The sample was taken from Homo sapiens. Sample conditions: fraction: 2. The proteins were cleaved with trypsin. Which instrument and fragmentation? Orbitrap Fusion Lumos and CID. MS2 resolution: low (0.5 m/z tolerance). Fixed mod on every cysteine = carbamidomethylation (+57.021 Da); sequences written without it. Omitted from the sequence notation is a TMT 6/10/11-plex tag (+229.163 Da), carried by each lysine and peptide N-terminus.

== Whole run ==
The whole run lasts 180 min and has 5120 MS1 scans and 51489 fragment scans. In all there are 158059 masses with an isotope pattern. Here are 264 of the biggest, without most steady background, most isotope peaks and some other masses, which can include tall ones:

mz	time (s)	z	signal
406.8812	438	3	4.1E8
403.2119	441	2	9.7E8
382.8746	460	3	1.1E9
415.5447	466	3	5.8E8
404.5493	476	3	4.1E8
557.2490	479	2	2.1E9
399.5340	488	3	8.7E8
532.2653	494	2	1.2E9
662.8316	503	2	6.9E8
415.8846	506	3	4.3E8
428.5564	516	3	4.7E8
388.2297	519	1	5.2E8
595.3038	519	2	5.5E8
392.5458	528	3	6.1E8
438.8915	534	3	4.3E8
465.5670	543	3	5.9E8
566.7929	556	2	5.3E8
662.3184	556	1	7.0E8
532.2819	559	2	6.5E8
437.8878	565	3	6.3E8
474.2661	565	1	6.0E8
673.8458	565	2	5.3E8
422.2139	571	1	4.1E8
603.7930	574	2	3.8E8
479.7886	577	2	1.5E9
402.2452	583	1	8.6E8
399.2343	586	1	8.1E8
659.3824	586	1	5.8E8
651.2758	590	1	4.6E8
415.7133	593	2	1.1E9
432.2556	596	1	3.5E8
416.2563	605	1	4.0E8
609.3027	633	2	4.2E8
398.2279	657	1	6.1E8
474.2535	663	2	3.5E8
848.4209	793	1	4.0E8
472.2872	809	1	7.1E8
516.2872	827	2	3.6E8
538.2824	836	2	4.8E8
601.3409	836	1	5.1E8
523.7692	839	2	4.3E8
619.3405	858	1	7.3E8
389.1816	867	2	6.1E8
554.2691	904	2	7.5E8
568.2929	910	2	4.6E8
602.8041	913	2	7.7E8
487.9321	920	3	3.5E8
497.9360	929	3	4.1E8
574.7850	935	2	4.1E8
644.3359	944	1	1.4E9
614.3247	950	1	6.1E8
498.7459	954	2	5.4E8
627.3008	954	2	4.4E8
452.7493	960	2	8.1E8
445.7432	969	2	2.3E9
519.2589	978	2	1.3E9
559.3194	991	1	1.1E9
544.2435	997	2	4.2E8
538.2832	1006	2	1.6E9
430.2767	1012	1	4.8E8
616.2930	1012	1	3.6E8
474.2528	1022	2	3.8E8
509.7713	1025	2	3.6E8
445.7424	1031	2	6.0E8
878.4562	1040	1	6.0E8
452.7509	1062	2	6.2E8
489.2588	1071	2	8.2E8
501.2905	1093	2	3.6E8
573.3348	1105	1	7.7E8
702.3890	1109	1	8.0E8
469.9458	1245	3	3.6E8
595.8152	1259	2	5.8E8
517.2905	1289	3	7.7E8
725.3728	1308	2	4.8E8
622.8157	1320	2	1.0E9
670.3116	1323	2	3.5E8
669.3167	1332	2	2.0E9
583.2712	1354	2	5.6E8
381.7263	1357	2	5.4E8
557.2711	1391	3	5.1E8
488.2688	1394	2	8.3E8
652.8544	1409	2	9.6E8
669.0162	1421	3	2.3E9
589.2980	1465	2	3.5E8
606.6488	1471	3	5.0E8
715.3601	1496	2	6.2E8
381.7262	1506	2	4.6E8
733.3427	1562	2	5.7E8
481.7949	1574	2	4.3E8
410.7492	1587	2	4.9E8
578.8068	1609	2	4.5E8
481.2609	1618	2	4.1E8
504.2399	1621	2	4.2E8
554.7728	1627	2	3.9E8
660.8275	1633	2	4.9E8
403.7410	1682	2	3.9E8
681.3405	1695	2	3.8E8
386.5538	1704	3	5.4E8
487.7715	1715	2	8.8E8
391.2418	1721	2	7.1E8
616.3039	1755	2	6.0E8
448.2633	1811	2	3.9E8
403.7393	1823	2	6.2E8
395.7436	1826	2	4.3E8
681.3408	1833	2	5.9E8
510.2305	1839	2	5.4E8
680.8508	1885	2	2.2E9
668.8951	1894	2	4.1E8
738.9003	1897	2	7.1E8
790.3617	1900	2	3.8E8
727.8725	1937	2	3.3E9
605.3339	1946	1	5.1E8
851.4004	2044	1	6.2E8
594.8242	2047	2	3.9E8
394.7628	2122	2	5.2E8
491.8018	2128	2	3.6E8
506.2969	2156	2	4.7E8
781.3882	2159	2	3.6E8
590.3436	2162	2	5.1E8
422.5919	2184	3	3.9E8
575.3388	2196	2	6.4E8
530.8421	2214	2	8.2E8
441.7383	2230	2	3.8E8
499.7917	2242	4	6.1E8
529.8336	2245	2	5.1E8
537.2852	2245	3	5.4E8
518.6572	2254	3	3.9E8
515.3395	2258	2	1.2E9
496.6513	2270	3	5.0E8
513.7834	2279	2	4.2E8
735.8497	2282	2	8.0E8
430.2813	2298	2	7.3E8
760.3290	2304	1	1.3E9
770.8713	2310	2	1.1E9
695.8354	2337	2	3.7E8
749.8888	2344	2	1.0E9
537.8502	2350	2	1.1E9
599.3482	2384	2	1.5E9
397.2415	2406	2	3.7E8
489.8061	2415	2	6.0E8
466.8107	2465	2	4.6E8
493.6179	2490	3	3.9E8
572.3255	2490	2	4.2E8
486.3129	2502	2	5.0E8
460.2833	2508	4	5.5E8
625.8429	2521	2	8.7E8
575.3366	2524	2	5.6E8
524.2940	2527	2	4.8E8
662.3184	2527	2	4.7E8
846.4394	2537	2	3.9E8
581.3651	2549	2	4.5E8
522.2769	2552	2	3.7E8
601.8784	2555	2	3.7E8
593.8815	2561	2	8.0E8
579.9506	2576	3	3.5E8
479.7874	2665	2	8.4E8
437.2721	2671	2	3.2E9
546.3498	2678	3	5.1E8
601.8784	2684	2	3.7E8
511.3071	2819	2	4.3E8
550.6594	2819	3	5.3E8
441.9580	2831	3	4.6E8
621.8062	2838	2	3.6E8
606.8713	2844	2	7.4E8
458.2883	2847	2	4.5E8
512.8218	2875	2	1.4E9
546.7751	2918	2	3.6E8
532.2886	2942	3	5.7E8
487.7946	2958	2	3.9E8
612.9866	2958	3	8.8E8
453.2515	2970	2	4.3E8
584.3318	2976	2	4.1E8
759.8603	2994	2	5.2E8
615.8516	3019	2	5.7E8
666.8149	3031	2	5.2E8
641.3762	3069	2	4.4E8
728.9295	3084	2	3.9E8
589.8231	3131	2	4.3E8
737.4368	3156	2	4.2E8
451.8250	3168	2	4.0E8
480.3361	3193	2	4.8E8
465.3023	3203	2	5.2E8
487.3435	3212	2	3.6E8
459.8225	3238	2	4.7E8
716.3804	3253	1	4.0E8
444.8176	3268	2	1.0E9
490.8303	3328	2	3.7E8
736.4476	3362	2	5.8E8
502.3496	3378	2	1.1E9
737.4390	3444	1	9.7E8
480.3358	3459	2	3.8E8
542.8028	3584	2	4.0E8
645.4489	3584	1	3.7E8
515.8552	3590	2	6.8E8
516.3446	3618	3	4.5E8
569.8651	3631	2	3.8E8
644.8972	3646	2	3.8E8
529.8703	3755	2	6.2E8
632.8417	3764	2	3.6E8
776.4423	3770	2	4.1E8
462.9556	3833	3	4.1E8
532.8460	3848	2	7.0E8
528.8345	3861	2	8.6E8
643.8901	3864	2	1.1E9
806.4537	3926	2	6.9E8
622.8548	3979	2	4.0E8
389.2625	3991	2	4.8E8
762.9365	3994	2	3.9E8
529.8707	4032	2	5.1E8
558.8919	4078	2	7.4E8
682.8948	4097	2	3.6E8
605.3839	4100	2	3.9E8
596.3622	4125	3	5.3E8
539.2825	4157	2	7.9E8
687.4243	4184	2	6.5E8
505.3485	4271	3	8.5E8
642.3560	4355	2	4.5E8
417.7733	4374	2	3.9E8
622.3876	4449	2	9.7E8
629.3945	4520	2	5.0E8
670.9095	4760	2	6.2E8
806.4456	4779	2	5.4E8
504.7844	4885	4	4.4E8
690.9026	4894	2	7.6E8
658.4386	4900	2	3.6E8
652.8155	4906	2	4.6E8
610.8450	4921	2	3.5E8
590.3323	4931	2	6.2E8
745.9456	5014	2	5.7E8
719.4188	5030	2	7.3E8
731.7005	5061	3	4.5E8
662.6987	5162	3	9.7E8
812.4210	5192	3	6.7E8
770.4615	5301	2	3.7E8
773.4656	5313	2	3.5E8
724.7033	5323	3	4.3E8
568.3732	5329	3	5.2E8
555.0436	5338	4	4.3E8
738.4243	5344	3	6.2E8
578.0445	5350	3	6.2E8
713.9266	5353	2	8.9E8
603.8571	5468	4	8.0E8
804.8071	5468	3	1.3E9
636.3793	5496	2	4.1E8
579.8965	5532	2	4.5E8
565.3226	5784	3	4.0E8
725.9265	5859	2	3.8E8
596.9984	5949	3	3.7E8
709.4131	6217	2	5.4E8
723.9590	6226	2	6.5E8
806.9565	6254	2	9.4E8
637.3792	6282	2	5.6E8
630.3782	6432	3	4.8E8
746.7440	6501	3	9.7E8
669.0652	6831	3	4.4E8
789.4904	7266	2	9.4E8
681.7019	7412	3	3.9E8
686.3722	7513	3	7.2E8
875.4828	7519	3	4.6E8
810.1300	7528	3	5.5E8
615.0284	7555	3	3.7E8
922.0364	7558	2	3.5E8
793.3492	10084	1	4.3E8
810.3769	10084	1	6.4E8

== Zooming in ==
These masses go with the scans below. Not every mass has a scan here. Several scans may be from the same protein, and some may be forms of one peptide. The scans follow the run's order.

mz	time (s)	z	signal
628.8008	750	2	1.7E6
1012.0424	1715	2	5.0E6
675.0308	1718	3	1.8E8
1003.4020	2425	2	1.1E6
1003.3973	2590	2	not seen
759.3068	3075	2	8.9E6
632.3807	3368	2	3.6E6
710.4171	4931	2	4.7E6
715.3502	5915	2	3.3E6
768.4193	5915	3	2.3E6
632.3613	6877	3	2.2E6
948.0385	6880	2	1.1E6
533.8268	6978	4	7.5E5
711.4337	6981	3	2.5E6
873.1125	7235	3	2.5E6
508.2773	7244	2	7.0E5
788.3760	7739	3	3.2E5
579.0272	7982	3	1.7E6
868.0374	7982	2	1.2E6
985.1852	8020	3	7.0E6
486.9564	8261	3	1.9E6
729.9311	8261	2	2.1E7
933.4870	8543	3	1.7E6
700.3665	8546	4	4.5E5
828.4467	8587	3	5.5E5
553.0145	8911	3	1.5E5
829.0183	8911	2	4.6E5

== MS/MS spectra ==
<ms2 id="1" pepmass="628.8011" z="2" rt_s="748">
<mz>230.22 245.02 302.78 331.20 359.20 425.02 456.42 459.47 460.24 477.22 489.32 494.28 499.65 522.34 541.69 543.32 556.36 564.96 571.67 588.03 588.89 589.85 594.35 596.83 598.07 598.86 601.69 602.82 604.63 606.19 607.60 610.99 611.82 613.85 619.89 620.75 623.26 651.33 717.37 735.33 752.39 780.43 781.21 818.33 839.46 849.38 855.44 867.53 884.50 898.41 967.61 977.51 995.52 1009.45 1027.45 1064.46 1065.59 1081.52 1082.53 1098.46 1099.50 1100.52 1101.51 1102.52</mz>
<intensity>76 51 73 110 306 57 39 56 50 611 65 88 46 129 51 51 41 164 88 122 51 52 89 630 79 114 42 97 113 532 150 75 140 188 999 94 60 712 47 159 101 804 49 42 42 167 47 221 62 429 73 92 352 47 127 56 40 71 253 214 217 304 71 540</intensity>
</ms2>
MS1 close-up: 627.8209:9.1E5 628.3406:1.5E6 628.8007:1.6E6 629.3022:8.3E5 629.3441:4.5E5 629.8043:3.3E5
Shortlist:
1) EYEESQSR [99%]
From: Putative uncharacterized protein MYH16 (MYH16, Q9H6N6)
Labelled peaks: 477.22 y4+; 606.19 y5+; 735.33 y6+; 898.41 y7+; 359.20 b1+; 522.34 b2+; 651.33 b3+; 780.43 b4+; 867.53 b5+; 995.52 b6+; 1082.53 b7+; 717.37 y6-H2O+; 849.38 b5-H2O+; 977.51 b6-H2O+; 1064.46 b7-H2O+; 331.20 a1+; 494.28 a2+; 623.26 a3+; 752.39 a4+; 839.46 a5+; 619.89 precursor-H2O++

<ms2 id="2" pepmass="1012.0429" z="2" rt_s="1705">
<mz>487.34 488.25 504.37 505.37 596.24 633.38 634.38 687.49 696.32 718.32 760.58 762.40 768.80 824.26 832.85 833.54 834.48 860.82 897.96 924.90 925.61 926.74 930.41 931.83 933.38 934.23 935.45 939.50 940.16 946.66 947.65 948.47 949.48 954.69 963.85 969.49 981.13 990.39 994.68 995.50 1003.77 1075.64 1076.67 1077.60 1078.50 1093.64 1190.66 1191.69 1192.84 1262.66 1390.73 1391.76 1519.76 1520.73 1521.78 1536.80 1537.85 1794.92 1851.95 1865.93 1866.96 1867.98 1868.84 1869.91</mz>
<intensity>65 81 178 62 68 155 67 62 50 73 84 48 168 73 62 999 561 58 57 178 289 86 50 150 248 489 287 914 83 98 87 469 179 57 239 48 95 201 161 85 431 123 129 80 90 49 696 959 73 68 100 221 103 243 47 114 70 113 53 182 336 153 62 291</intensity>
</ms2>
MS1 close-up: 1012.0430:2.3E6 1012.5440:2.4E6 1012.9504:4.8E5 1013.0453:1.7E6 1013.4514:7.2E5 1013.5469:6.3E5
Shortlist:
1) EETKEDAEEKQ [99%]
From: Ran-specific GTPase-activating protein (RANBP1, P43487)
Labelled peaks: 504.37 y2+; 633.38 y3+; 762.40 y4+; 833.54 y5+; 948.47 y6+; 832.85 y10++; 488.25 b2+; 946.66 b4+; 1075.64 b5+; 1190.66 b6+; 1390.73 b8+; 1519.76 b9+; 760.58 b9++; 939.50 b10++; 487.34 y2-NH3+; 930.41 y6-H2O+; 505.37 y2+ M+1; 634.38 y3+ M+1; 834.48 y5+ M+1; 949.48 y6+ M+1

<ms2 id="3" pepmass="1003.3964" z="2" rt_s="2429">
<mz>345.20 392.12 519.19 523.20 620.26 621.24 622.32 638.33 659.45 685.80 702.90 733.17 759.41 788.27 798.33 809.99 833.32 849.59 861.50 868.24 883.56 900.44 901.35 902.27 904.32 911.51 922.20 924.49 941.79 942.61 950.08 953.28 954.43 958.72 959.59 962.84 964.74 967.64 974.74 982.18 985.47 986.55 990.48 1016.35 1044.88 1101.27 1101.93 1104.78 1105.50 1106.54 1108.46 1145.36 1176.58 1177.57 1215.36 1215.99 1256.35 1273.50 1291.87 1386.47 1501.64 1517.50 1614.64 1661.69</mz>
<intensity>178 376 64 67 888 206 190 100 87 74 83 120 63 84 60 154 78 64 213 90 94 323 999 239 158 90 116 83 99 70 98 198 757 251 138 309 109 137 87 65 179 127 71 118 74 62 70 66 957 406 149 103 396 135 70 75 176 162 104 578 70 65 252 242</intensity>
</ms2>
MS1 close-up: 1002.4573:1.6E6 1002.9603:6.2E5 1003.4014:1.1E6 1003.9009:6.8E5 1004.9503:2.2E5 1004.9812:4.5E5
Shortlist:
1) DCDLQEDACYN(+0.98)CGR [99%]
From: CCHC-type zinc finger nucleic acid binding protein (CNBP, P62633)
Labelled peaks: 392.12 y3+; 901.35 y7+; 1016.35 y8+; 1145.36 y9+; 1273.50 y10+; 1386.47 y11+; 1501.64 y12+; 1661.69 y13+; 345.20 b1+; 620.26 b3+; 861.50 b5+; 990.48 b6+; 1105.50 b7+; 1176.58 b8+; 1614.64 b11+; 1256.35 y10-NH3+; 833.32 a5+; 621.24 b3+ M+1; 902.27 y7+ M+1; 1106.54 b7+ M+1; 1177.57 b8+ M+1

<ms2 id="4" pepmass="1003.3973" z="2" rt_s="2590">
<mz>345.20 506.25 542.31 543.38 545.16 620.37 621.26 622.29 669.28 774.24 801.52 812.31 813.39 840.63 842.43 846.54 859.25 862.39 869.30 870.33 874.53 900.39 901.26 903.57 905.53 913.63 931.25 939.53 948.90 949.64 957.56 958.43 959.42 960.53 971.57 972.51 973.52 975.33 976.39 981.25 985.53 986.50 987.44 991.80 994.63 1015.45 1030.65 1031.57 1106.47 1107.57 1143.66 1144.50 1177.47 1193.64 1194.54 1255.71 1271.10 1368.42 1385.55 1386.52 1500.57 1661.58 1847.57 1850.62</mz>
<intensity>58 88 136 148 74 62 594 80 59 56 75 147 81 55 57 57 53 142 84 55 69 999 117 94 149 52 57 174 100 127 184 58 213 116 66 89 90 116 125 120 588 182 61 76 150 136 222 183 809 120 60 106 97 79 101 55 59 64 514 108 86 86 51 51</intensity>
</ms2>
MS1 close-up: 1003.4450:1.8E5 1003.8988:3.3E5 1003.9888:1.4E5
The same precursor as scan 3, but 3 min later. A modification may sit on another residue here, which would move the fragments between the two sites. Recurring here: that scan's b1+, b3+ and y13+.
Shortlist:
1) DCDLQ(+0.98)EDACYNCGR [65%]
From: CCHC-type zinc finger nucleic acid binding protein (CNBP, P62633), if the peptide is right
Labelled peaks: 506.25 y4+; 669.28 y5+; 900.39 y7+; 1015.45 y8+; 1144.50 y9+; 1661.58 y13+; 345.20 b1+; 620.37 b3+; 862.39 b5+; 1106.47 b7+; 1177.47 b8+; 1500.57 b10+; 812.31 y6-NH3+; 1368.42 y11-H2O+; 973.52 b6-H2O+; 994.63 precursor-H2O++; 813.39 y6-NH3+ M+1; 901.26 y7+ M+1; 1107.57 b7+ M+1

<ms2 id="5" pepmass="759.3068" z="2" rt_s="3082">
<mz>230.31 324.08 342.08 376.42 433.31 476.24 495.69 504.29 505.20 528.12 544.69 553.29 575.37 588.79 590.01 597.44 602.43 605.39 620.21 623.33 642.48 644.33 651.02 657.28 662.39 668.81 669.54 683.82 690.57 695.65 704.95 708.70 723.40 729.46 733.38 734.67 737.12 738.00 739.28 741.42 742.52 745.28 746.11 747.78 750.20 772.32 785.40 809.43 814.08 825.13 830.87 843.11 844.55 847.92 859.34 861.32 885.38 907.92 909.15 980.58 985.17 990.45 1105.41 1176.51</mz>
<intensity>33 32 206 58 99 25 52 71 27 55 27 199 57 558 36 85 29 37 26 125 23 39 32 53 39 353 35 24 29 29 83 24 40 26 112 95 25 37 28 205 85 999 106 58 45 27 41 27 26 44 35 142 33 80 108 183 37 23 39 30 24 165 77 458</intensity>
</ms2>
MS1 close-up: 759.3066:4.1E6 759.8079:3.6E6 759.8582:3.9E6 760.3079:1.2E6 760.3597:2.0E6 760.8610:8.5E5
Compared with scan 3, the neutral mass is about 488.18 Da lighter. Recurring here: scan 3's b3+, b5+, b6+, b7+ and b8+. Shifted by that mass: that scan's y8+ to 528.12 (y4+ here), y9+ to 657.28 (y5+ here), y10+ to 785.40 (y6+ here).
Shortlist:
1) DCDLQEDACY [99%]
From: CCHC-type zinc finger nucleic acid binding protein (CNBP, P62633)
Labelled peaks: 342.08 y2+; 528.12 y4+; 657.28 y5+; 785.40 y6+; 505.20 b2+; 620.21 b3+; 733.38 b4+; 861.32 b5+; 990.45 b6+; 1105.41 b7+; 1176.51 b8+; 324.08 y2-H2O+

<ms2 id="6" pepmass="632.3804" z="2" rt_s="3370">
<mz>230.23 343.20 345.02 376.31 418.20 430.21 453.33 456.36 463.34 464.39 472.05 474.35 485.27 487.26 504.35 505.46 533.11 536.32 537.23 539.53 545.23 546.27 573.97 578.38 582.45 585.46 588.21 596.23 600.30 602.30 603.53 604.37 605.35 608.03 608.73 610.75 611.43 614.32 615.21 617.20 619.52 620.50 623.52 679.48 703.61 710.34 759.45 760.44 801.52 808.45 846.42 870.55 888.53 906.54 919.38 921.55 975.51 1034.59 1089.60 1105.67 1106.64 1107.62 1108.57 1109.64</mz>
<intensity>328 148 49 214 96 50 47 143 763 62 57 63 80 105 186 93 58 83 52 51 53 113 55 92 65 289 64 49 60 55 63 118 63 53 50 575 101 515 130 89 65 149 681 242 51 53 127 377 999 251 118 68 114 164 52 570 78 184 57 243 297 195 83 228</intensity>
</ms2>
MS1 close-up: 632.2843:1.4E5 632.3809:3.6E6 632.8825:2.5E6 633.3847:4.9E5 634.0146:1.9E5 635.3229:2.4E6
Shortlist:
1) LLETDSK [80%]
2) LIETDSK [20%]
Leucine and isoleucine cannot be told apart here.
From: Ecotropic viral integration site 5 protein homolog (EVI5, O60447) (or a close relative)
Labelled peaks (top candidate): 376.31 y1+; 463.34 y2+; 578.38 y3+; 679.48 y4+; 808.45 y5+; 921.55 y6+; 343.20 b1+; 456.36 b2+; 585.46 b3+; 801.52 b5+; 888.53 b6+; 870.55 b6-H2O+; 623.52 precursor-H2O++; 464.39 y2+ M+1

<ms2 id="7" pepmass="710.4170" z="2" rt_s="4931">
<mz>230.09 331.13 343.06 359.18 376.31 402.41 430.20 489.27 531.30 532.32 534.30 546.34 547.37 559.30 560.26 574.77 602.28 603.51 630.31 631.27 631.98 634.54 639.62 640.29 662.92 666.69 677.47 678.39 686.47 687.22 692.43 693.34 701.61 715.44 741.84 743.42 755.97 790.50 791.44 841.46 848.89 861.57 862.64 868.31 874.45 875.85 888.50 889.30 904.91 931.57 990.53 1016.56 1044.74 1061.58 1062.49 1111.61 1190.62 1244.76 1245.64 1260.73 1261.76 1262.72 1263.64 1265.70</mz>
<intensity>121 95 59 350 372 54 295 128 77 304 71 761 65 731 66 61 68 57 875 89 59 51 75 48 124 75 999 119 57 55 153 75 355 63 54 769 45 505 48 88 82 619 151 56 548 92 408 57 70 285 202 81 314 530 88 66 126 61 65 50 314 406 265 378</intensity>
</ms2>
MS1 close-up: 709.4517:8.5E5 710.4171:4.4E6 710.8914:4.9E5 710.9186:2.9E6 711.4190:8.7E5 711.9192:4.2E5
Shortlist:
1) EAEAIMGLK [99%]
From: Ecotropic viral integration site 5 protein homolog (EVI5, O60447)
Labelled peaks: 376.31 y1+; 489.27 y2+; 546.34 y3+; 677.47 y4+; 790.50 y5+; 861.57 y6+; 990.53 y7+; 1061.58 y8+; 359.18 b1+; 430.20 b2+; 559.30 b3+; 630.31 b4+; 743.42 b5+; 874.45 b6+; 931.57 b7+; 331.13 a1+; 602.28 a4+; 715.44 a5+; 1016.56 a8+; 701.61 precursor-H2O++; 547.37 y3+ M+1; 560.26 b3+ M+1; 631.27 b4+ M+1; 678.39 y4+ M+1; 791.44 y5+ M+1; 862.64 y6+ M+1; 1062.49 y8+ M+1

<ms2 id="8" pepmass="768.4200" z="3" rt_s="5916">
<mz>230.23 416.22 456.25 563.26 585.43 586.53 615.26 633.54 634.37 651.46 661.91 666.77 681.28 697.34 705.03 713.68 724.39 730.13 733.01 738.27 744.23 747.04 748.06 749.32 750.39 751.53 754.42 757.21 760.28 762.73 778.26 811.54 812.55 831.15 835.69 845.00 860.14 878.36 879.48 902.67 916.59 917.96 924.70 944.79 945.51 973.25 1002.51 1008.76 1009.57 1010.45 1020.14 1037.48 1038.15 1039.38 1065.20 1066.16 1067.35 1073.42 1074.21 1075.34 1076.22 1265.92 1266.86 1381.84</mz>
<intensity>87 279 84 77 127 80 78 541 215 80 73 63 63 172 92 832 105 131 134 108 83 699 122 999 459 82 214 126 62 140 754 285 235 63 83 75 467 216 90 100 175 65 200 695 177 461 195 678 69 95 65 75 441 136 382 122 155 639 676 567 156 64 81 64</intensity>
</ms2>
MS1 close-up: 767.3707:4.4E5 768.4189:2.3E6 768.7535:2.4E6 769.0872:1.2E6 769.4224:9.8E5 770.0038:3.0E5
Shortlist:
1) ADFADECPKPELLAIR [99%]
From: Ran-specific GTPase-activating protein (RANBP1, P43487)
Labelled peaks: 585.43 y5+; 811.54 y7+; 1265.92 y9+; 633.54 y9++; 713.68 y10++; 778.26 y11++; 835.69 y12++; 944.79 y14++; 1002.51 y15++; 416.22 b2+; 563.26 b3+; 749.32 b5+; 878.36 b6+; 747.04 b9++; 860.14 b11++; 916.59 b12++; 973.25 b13++; 1008.76 b14++; 1065.20 b15++; 697.34 y6-NH3+; 1010.45 a7+; 762.73 precursor-H2O+++; 750.39 b5+ M+1; 879.48 b6+ M+1

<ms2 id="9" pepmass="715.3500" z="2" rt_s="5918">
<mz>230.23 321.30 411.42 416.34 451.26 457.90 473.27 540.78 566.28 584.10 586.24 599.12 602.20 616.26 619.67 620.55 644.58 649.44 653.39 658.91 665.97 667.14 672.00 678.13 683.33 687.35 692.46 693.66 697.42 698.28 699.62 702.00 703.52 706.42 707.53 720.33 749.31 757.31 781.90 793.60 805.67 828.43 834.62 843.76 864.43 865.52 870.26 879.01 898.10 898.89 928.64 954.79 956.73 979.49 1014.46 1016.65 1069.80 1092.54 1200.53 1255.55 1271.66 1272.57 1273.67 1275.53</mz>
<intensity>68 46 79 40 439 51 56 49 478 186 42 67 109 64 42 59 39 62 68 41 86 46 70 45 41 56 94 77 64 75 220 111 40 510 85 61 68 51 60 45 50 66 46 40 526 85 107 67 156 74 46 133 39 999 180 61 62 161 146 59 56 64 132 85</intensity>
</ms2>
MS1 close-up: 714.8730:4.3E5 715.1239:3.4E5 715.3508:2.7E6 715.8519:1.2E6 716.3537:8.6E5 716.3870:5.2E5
Shortlist:
1) WGEFDDLYR [99%]
From: Ras association domain-containing protein 6 (RASSF6, Q6ZTQ3)
Labelled peaks: 451.26 y3+; 566.28 y4+; 828.43 y6+; 1014.46 y8+; 416.34 b1+; 473.27 b2+; 602.20 b3+; 749.31 b4+; 864.43 b5+; 979.49 b6+; 1092.54 b7+; 1255.55 b8+; 706.42 precursor-H2O++; 865.52 b5+ M+1

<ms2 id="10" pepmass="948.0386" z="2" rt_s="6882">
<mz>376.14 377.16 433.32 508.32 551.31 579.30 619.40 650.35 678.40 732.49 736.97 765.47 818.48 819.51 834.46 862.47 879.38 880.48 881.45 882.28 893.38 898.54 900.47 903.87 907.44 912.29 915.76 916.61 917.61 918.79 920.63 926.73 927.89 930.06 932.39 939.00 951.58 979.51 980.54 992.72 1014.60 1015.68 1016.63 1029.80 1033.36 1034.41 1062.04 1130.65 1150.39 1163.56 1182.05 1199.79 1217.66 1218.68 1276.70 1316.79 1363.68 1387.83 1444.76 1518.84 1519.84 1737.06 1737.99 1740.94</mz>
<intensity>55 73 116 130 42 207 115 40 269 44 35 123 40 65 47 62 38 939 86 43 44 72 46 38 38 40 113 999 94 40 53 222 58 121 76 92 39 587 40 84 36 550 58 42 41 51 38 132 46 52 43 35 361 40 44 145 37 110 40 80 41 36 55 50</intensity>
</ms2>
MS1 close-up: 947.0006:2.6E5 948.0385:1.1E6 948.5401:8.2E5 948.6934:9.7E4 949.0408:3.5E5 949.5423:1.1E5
Shortlist:
1) FMAVSDVPSLSVGK [99%]
From: Focadhesin (FOCAD, Q5VW36)
Labelled peaks: 433.32 y2+; 619.40 y4+; 732.49 y5+; 819.51 y6+; 916.61 y7+; 1015.68 y8+; 1130.65 y9+; 1217.66 y10+; 1316.79 y11+; 1387.83 y12+; 1518.84 y13+; 377.16 b1+; 508.32 b2+; 579.30 b3+; 678.40 b4+; 765.47 b5+; 880.48 b6+; 979.51 b7+; 1163.56 b9+; 1276.70 b10+; 1363.68 b11+; 1519.84 b13+; 898.54 y7-H2O+; 1199.79 y10-H2O+; 862.47 b6-H2O+; 1444.76 b12-H2O+; 551.31 a3+; 951.58 a7+; 939.00 precursor-H2O++; 881.45 b6+ M+1; 917.61 y7+ M+1; 980.54 b7+ M+1; 1016.63 y8+ M+1; 1218.68 y10+ M+1

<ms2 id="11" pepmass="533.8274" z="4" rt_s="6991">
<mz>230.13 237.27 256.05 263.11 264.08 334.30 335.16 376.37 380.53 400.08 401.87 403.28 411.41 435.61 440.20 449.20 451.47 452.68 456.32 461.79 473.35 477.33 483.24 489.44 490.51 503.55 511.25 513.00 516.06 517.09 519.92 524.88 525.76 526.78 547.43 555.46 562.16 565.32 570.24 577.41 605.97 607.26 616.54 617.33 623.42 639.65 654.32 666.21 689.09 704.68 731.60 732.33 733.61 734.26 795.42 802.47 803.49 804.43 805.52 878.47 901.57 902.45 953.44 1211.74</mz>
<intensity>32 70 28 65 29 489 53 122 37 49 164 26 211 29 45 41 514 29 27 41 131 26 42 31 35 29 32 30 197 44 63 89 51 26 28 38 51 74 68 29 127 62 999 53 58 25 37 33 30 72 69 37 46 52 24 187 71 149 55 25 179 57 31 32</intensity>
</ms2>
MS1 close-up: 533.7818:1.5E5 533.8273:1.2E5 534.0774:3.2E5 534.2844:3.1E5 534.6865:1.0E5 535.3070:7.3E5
Shortlist:
1) TVFPGAVPVLPASPPPK [99%]
From: Epidermal growth factor receptor substrate 15-like 1 (EPS15L1, Q9UBC2)
Labelled peaks: 376.37 y1+; 473.35 y2+; 334.30 y4++; 461.79 y7++; 616.54 y10++; 577.41 b3+; 731.60 b5+; 802.47 b6+; 401.87 b6++; 451.47 b7++; 605.97 b10++; 456.32 y2-NH3+; 901.57 b7+ or y16++; 803.49 b6+ M+1

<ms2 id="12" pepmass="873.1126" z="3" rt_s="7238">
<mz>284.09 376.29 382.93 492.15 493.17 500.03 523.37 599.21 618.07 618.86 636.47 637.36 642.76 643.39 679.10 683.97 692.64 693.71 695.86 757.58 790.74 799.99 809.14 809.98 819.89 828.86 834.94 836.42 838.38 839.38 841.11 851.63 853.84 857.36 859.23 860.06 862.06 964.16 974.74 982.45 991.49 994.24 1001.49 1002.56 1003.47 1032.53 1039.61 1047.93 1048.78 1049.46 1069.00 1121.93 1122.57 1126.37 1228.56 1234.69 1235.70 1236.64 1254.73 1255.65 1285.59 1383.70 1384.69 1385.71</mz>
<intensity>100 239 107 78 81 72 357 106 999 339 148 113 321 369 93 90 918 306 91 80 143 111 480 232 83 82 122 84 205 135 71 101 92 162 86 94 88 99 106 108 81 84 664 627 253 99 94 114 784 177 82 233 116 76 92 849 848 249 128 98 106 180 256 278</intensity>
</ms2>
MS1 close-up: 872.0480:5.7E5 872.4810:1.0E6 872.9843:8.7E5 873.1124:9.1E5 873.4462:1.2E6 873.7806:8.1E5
Shortlist:
1) NSLMYYPEGVPDEEQLFK [90%]
From: Splicing factor ESS-2 homolog (ESS2, Q96DF8)
Labelled peaks: 376.29 y1+; 523.37 y2+; 636.47 y3+; 382.93 y4++; 1234.69 y8+; 618.07 y8++; 695.86 y10++; 809.14 y12++; 838.38 b5+; 1001.49 b6+; 642.76 b9++; 1383.70 b10+; 692.64 b10++; 991.49 b15++; 1047.93 b16++; 799.99 y12-H2O++; 982.45 b15-H2O++; 839.38 b5+ M+1

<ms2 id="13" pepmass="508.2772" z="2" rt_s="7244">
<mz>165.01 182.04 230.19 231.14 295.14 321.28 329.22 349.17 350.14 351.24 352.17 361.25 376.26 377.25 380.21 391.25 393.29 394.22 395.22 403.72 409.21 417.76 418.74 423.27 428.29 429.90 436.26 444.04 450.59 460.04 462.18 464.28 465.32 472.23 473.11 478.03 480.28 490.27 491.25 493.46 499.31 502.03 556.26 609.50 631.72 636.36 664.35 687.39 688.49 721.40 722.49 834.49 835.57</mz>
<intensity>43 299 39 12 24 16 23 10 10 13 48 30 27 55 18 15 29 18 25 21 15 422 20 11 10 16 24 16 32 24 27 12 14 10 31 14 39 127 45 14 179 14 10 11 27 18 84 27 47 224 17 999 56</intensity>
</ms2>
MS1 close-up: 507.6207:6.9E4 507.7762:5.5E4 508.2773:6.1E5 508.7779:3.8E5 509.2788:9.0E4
Shortlist:
1) VMGFGLY [99%]
From: Cytoplasmic FMR1-interacting protein 1 (CYFIP1, Q7L576) (or a close relative)
Labelled peaks: 182.04 y1+; 295.14 y2+; 352.17 y3+; 687.39 y6+; 329.22 b1+; 664.35 b4+; 721.40 b5+; 834.49 b6+; 165.01 y1-NH3+; 722.49 b5+ M+1; 835.57 b6+ M+1

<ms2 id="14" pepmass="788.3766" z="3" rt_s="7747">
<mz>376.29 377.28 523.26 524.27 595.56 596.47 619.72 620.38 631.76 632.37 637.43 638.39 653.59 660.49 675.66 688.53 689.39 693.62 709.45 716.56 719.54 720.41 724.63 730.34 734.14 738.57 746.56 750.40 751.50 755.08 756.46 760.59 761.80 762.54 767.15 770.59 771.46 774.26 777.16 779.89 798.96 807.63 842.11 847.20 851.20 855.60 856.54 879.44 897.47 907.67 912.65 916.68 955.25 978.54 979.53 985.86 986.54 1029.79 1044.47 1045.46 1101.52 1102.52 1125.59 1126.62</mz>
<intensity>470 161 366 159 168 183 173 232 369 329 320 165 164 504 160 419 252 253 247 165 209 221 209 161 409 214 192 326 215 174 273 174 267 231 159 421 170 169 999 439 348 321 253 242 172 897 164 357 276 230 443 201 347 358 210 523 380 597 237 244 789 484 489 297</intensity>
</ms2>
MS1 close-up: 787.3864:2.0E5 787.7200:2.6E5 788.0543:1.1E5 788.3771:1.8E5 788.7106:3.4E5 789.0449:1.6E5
Shortlist:
1) FAGSESAVFHGFFSMPEMR [99%]
From: Integrin alpha-3 (ITGA3, P26006)
Labelled peaks: 750.40 y6+; 897.47 y7+; 1044.47 y8+; 1101.52 y9+; 619.72 y10++; 693.62 y11++; 879.44 b7+; 978.54 b8+; 1125.59 b9+; 631.76 b10++; 660.49 b11++; 734.14 b12++; 807.63 b13++; 851.20 b14++; 916.68 b15++; 1029.79 b17++; 842.11 b14-H2O++; 907.67 b15-H2O++; 979.53 b8+ M+1; 1102.52 y9+ M+1; 1126.62 b9+ M+1

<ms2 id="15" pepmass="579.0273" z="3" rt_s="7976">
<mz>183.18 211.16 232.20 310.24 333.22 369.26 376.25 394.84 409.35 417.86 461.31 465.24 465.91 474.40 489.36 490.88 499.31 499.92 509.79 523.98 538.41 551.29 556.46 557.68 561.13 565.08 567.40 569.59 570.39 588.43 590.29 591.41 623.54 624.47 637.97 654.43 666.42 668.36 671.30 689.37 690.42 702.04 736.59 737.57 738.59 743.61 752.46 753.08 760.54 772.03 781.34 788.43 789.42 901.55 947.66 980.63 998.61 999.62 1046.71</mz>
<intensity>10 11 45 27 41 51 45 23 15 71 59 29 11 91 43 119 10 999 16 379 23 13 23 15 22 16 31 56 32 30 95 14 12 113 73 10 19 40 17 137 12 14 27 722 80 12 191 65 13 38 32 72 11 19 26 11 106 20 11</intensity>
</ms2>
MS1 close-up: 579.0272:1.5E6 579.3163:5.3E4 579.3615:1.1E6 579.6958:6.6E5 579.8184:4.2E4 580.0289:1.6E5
Shortlist:
1) ALPLIPIVVEQTGR [99%]
From: ATP-dependent Clp protease proteolytic subunit, mitochondrial (CLPP, Q16740)
Labelled peaks: 232.20 y2+; 333.22 y3+; 461.31 y4+; 590.29 y5+; 689.37 y6+; 788.43 y7+; 394.84 y7++; 901.55 y8+; 998.61 y9+; 499.92 y9++; 556.46 y10++; 624.47 b4+; 737.57 b5+; 947.66 b7+; 474.40 b7++; 1046.71 b8+; 523.98 b8++; 637.97 b10++; 752.46 b12++; 490.88 y9-H2O++; 772.03 b13-H2O++; 591.41 y5+ M+1; 690.42 y6+ M+1; 738.59 b5+ M+1; 789.42 y7+ M+1; 999.62 y9+ M+1

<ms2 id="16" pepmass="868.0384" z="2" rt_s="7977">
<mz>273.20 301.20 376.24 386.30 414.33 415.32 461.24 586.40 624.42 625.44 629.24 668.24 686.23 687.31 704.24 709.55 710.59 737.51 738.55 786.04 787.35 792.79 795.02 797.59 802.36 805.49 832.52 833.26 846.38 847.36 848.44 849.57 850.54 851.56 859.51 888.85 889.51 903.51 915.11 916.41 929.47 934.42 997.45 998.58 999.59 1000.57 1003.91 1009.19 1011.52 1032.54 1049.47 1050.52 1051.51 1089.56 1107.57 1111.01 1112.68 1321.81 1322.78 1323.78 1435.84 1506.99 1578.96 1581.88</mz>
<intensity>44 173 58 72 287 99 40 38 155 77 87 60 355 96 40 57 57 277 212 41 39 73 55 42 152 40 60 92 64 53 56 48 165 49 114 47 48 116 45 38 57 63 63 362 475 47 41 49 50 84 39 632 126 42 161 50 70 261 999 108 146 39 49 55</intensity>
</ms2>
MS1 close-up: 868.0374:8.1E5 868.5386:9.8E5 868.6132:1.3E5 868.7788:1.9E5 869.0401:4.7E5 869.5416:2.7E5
Same neutral mass as scan 15, in a different charge state and at about the same time. The peaks in common include that scan's b4+, b5+, y4+ and y9+.
Shortlist:
1) ALPLIPIVVEQTGR [90%]
From: ATP-dependent Clp protease proteolytic subunit, mitochondrial (CLPP, Q16740)
Labelled peaks: 461.24 y4+; 998.58 y9+; 1321.81 y12+; 301.20 b1+; 414.33 b2+; 624.42 b4+; 737.51 b5+; 273.20 a1+; 386.30 a2+; 709.55 a5+; 415.32 b2+ M+1; 625.44 b4+ M+1

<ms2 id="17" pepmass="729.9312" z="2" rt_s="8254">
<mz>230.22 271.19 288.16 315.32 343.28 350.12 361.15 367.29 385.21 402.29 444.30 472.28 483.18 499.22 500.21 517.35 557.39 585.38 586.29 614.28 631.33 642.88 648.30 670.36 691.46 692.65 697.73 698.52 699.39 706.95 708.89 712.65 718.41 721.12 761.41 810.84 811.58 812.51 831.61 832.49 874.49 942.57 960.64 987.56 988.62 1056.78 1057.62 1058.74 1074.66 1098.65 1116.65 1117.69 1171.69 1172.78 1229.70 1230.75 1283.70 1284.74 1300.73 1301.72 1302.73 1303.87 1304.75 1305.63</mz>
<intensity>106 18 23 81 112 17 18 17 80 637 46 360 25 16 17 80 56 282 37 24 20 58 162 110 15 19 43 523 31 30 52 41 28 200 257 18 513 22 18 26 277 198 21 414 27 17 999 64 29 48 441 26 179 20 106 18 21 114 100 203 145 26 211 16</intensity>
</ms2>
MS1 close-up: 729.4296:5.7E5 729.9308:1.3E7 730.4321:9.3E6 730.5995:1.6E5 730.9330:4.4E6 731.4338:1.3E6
Shortlist:
1) LELLLMDNLR [99%]
From: Integrin alpha-3 (ITGA3, P26006)
Labelled peaks: 288.16 y2+; 402.29 y3+; 517.35 y4+; 648.30 y5+; 761.41 y6+; 874.49 y7+; 987.56 y8+; 1116.65 y9+; 343.28 b1+; 472.28 b2+; 585.38 b3+; 698.52 b4+; 811.58 b5+; 942.57 b6+; 1057.62 b7+; 1171.69 b8+; 1284.74 b9+; 271.19 y2-NH3+; 385.21 y3-NH3+; 1098.65 y9-H2O+; 315.32 a1+; 444.30 a2+; 557.39 a3+; 670.36 a4+; 721.12 precursor-H2O++; 586.29 b3+ M+1; 699.39 b4+ M+1; 812.51 b5+ M+1; 988.62 y8+ M+1; 1058.74 b7+ M+1; 1117.69 y9+ M+1; 1172.78 b8+ M+1

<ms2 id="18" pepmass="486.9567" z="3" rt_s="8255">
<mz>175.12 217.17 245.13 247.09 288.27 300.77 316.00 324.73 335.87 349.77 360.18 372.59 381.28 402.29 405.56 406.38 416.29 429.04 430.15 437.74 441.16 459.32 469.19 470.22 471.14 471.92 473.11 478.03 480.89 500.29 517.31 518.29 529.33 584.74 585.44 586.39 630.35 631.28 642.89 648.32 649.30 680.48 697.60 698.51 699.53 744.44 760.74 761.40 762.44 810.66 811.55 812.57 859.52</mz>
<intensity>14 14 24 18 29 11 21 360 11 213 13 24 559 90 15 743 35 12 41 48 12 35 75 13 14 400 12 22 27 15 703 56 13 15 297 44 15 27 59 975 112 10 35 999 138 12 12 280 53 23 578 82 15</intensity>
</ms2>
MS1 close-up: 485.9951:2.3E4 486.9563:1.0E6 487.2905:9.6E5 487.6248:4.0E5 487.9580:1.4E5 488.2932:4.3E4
The same neutral mass as scan 17, in a different charge state and at about the same time. Shared peaks include scan 17's b3+, b4+, b5+, y2+, y3+, y4+, y5+ and y6+.
Shortlist:
1) LELLLMDNLR [99%]
From: Integrin alpha-3 (ITGA3, P26006)
Labelled peaks: 288.27 y2+; 402.29 y3+; 517.31 y4+; 648.32 y5+; 324.73 y5++; 761.40 y6+; 381.28 y6++; 437.74 y7++; 585.44 b3+; 698.51 b4+; 349.77 b4++; 811.55 b5+; 406.38 b5++; 471.92 b6++; 642.89 b9++; 631.28 y5-NH3+; 518.29 y4+ M+1; 649.30 y5+ M+1; 699.53 b4+ M+1; 762.44 y6+ M+1; 812.57 b5+ M+1

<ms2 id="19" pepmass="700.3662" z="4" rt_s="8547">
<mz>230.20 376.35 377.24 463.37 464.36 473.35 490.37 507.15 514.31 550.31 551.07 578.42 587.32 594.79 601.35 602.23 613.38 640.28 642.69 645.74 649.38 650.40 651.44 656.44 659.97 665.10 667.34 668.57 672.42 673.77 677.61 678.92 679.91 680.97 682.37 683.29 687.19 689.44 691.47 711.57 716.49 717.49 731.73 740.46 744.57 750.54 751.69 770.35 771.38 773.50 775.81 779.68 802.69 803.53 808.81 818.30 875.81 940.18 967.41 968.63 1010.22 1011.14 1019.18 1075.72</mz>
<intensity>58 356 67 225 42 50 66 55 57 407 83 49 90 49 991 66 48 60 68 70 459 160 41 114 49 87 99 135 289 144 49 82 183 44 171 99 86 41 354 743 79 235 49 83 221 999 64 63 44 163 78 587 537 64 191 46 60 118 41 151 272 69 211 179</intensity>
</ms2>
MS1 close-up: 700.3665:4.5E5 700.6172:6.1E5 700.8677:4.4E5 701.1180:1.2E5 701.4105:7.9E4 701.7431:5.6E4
Shortlist:
1) LDEHDFLGQFSCSLGTIVSSK [99%]
From: Copine-2 (CPNE2, Q96FN4)
Labelled peaks: 376.35 y1+; 463.37 y2+; 550.31 y3+; 649.38 y4+; 587.32 b3+; 716.49 b10++; 940.18 b14++; 968.63 b15++; 1019.18 b16++; 1075.72 b17++; 744.57 y5-H2O+; 1010.22 b16-H2O++; 377.24 y1+ M+1; 464.36 y2+ M+1; 650.40 y4+ M+1

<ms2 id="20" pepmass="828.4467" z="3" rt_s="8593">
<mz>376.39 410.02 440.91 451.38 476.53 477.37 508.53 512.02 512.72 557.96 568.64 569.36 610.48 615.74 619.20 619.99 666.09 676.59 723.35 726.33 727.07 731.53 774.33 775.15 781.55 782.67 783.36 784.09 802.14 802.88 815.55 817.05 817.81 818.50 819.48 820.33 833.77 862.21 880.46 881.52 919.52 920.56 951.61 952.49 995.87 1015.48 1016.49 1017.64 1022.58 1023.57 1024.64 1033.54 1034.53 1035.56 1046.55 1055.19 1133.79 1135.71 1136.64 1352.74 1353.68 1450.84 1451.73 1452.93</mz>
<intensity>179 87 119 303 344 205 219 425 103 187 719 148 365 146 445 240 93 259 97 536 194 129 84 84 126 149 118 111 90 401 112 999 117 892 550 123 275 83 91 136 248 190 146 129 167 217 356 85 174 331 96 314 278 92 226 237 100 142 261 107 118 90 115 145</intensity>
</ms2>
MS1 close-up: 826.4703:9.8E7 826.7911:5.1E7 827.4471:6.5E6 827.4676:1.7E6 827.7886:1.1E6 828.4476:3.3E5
Shortlist:
1) YLQFVAALTDVNTPDETK [90%]
From: Transformation/transcription domain-associated protein (TRRAP, Q9Y4A5)
Labelled peaks: 376.39 y1+; 818.50 y5+; 410.02 y5++; 919.52 y6+; 1033.54 y7+; 731.53 y11++; 802.88 y13++; 781.55 b4+; 880.46 b5+; 951.61 b6+; 476.53 b6++; 1022.58 b7+; 512.02 b7++; 1135.71 b8+; 568.64 b8++; 619.20 b9++; 676.59 b10++; 1450.84 b11+; 726.33 b11++; 783.36 b12++; 833.77 b13++; 1015.48 y7-H2O+; 819.48 y5+ M+1

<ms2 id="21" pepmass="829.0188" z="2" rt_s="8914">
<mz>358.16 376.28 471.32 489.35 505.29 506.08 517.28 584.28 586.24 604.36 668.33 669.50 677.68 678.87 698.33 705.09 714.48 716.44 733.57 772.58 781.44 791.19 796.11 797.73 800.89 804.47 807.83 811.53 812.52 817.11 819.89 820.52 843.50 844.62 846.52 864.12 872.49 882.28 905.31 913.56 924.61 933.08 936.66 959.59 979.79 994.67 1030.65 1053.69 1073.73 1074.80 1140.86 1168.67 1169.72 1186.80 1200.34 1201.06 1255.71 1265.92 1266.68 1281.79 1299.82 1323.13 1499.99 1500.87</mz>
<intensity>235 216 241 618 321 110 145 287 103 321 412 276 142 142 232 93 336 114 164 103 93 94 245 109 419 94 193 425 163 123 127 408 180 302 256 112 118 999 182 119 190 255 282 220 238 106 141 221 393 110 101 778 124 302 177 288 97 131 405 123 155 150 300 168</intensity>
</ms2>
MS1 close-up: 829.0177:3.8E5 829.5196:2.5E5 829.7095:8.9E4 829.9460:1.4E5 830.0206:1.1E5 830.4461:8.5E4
Shortlist:
1) QIINLLEDLK [99%]
From: Protein BCAP (ODF2L, Q9ULJ1)
Labelled peaks: 376.28 y1+; 489.35 y2+; 604.36 y3+; 733.57 y4+; 846.52 y5+; 959.59 y6+; 1073.73 y7+; 1186.80 y8+; 1299.82 y9+; 358.16 b1+; 471.32 b2+; 584.28 b3+; 698.33 b4+; 811.53 b5+; 924.61 b6+; 1053.69 b7+; 1168.67 b8+; 1281.79 b9+; 716.44 y4-NH3+; 819.89 precursor-H2O++; 812.52 b5+ M+1; 1074.80 y7+ M+1

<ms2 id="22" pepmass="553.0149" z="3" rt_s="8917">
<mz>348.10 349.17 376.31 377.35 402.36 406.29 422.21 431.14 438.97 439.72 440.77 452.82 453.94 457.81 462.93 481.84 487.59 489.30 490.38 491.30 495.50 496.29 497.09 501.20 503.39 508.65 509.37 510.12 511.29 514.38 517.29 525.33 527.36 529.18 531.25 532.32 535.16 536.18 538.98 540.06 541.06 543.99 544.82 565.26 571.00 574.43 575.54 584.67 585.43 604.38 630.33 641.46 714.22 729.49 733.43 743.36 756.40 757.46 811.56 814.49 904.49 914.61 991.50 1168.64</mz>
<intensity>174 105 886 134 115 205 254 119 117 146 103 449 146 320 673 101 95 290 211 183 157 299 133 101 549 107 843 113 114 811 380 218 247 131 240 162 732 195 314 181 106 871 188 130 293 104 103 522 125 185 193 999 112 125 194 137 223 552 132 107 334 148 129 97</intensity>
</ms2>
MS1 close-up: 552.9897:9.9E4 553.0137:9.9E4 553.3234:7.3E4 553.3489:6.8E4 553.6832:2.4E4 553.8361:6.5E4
Same neutral mass as scan 21, at another charge and at about the same time. Recurring here: scan 21's b5+, b8+, y1+, y2+, y3+ and y4+.
Shortlist:
1) QIINLLEDLK [99%]
From: Protein BCAP (ODF2L, Q9ULJ1)
Labelled peaks: 376.31 y1+; 489.30 y2+; 604.38 y3+; 733.43 y4+; 811.56 b5+; 406.29 b5++; 462.93 b6++; 527.36 b7++; 1168.64 b8+; 641.46 b9++; 584.67 b8++ or b3+; 377.35 y1+ M+1

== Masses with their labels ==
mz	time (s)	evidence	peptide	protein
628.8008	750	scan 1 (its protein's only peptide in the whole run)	EYEESQSR	MYH16 (rests on one peptide)
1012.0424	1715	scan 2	EETKEDAEEKQ	RANBP1
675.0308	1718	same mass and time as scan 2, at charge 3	EETKEDAEEKQ	RANBP1
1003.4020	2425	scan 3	DCDLQEDACYN(+0.98)CGR	CNBP
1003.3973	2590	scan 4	DCDLQ(+0.98)EDACYNCGR (uncertain)	CNBP, if the peptide is right
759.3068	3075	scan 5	DCDLQEDACY	CNBP
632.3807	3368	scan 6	LLETDSK (I or L uncertain)	EVI5 (or a close relative)
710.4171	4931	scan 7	EAEAIMGLK	EVI5
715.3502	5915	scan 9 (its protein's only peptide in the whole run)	WGEFDDLYR	RASSF6 (rests on one peptide)
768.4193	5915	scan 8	ADFADECPKPELLAIR	RANBP1
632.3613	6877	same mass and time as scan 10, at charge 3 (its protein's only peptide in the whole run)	FMAVSDVPSLSVGK	FOCAD (rests on one peptide)
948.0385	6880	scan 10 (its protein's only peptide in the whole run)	FMAVSDVPSLSVGK	FOCAD (rests on one peptide)
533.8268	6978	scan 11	TVFPGAVPVLPASPPPK	EPS15L1
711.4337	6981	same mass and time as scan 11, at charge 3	TVFPGAVPVLPASPPPK	EPS15L1
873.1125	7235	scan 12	NSLMYYPEGVPDEEQLFK	ESS2
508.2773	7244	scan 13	VMGFGLY	CYFIP1 (or a close relative)
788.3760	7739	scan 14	FAGSESAVFHGFFSMPEMR	ITGA3
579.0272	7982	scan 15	ALPLIPIVVEQTGR	CLPP
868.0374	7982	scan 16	ALPLIPIVVEQTGR	CLPP
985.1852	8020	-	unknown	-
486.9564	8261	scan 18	LELLLMDNLR	ITGA3
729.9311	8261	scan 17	LELLLMDNLR	ITGA3
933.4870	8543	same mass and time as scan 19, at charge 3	LDEHDFLGQFSCSLGTIVSSK	CPNE2
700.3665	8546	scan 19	LDEHDFLGQFSCSLGTIVSSK	CPNE2
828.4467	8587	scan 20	YLQFVAALTDVNTPDETK	TRRAP
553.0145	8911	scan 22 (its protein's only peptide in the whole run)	QIINLLEDLK	ODF2L (rests on one peptide)
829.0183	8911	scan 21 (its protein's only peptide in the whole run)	QIINLLEDLK	ODF2L (rests on one peptide)

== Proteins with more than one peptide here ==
- Scans 2 and 8: 2 peptides of Ran-specific GTPase-activating protein (RANBP1, P43487). These scans cover residues 126-141 and 191-201 of its 201 residues.
- Scans 3 and 5: 2 peptides of CCHC-type zinc finger nucleic acid binding protein (CNBP, P62633). These scans cover residues 66-79 of its 177 residues. Scan 4 may belong here too.
- Scans 6 and 7: 2 peptides of Ecotropic viral integration site 5 protein homolog (EVI5, O60447). These scans cover residues 95-101 and 518-526 of its 810 residues. 1 of the peptides could also come from a close relative.
- Scans 14, 17 and 18: 2 peptides of Integrin alpha-3 (ITGA3, P26006). These scans cover residues 531-549 and 553-562 of its 1051 residues.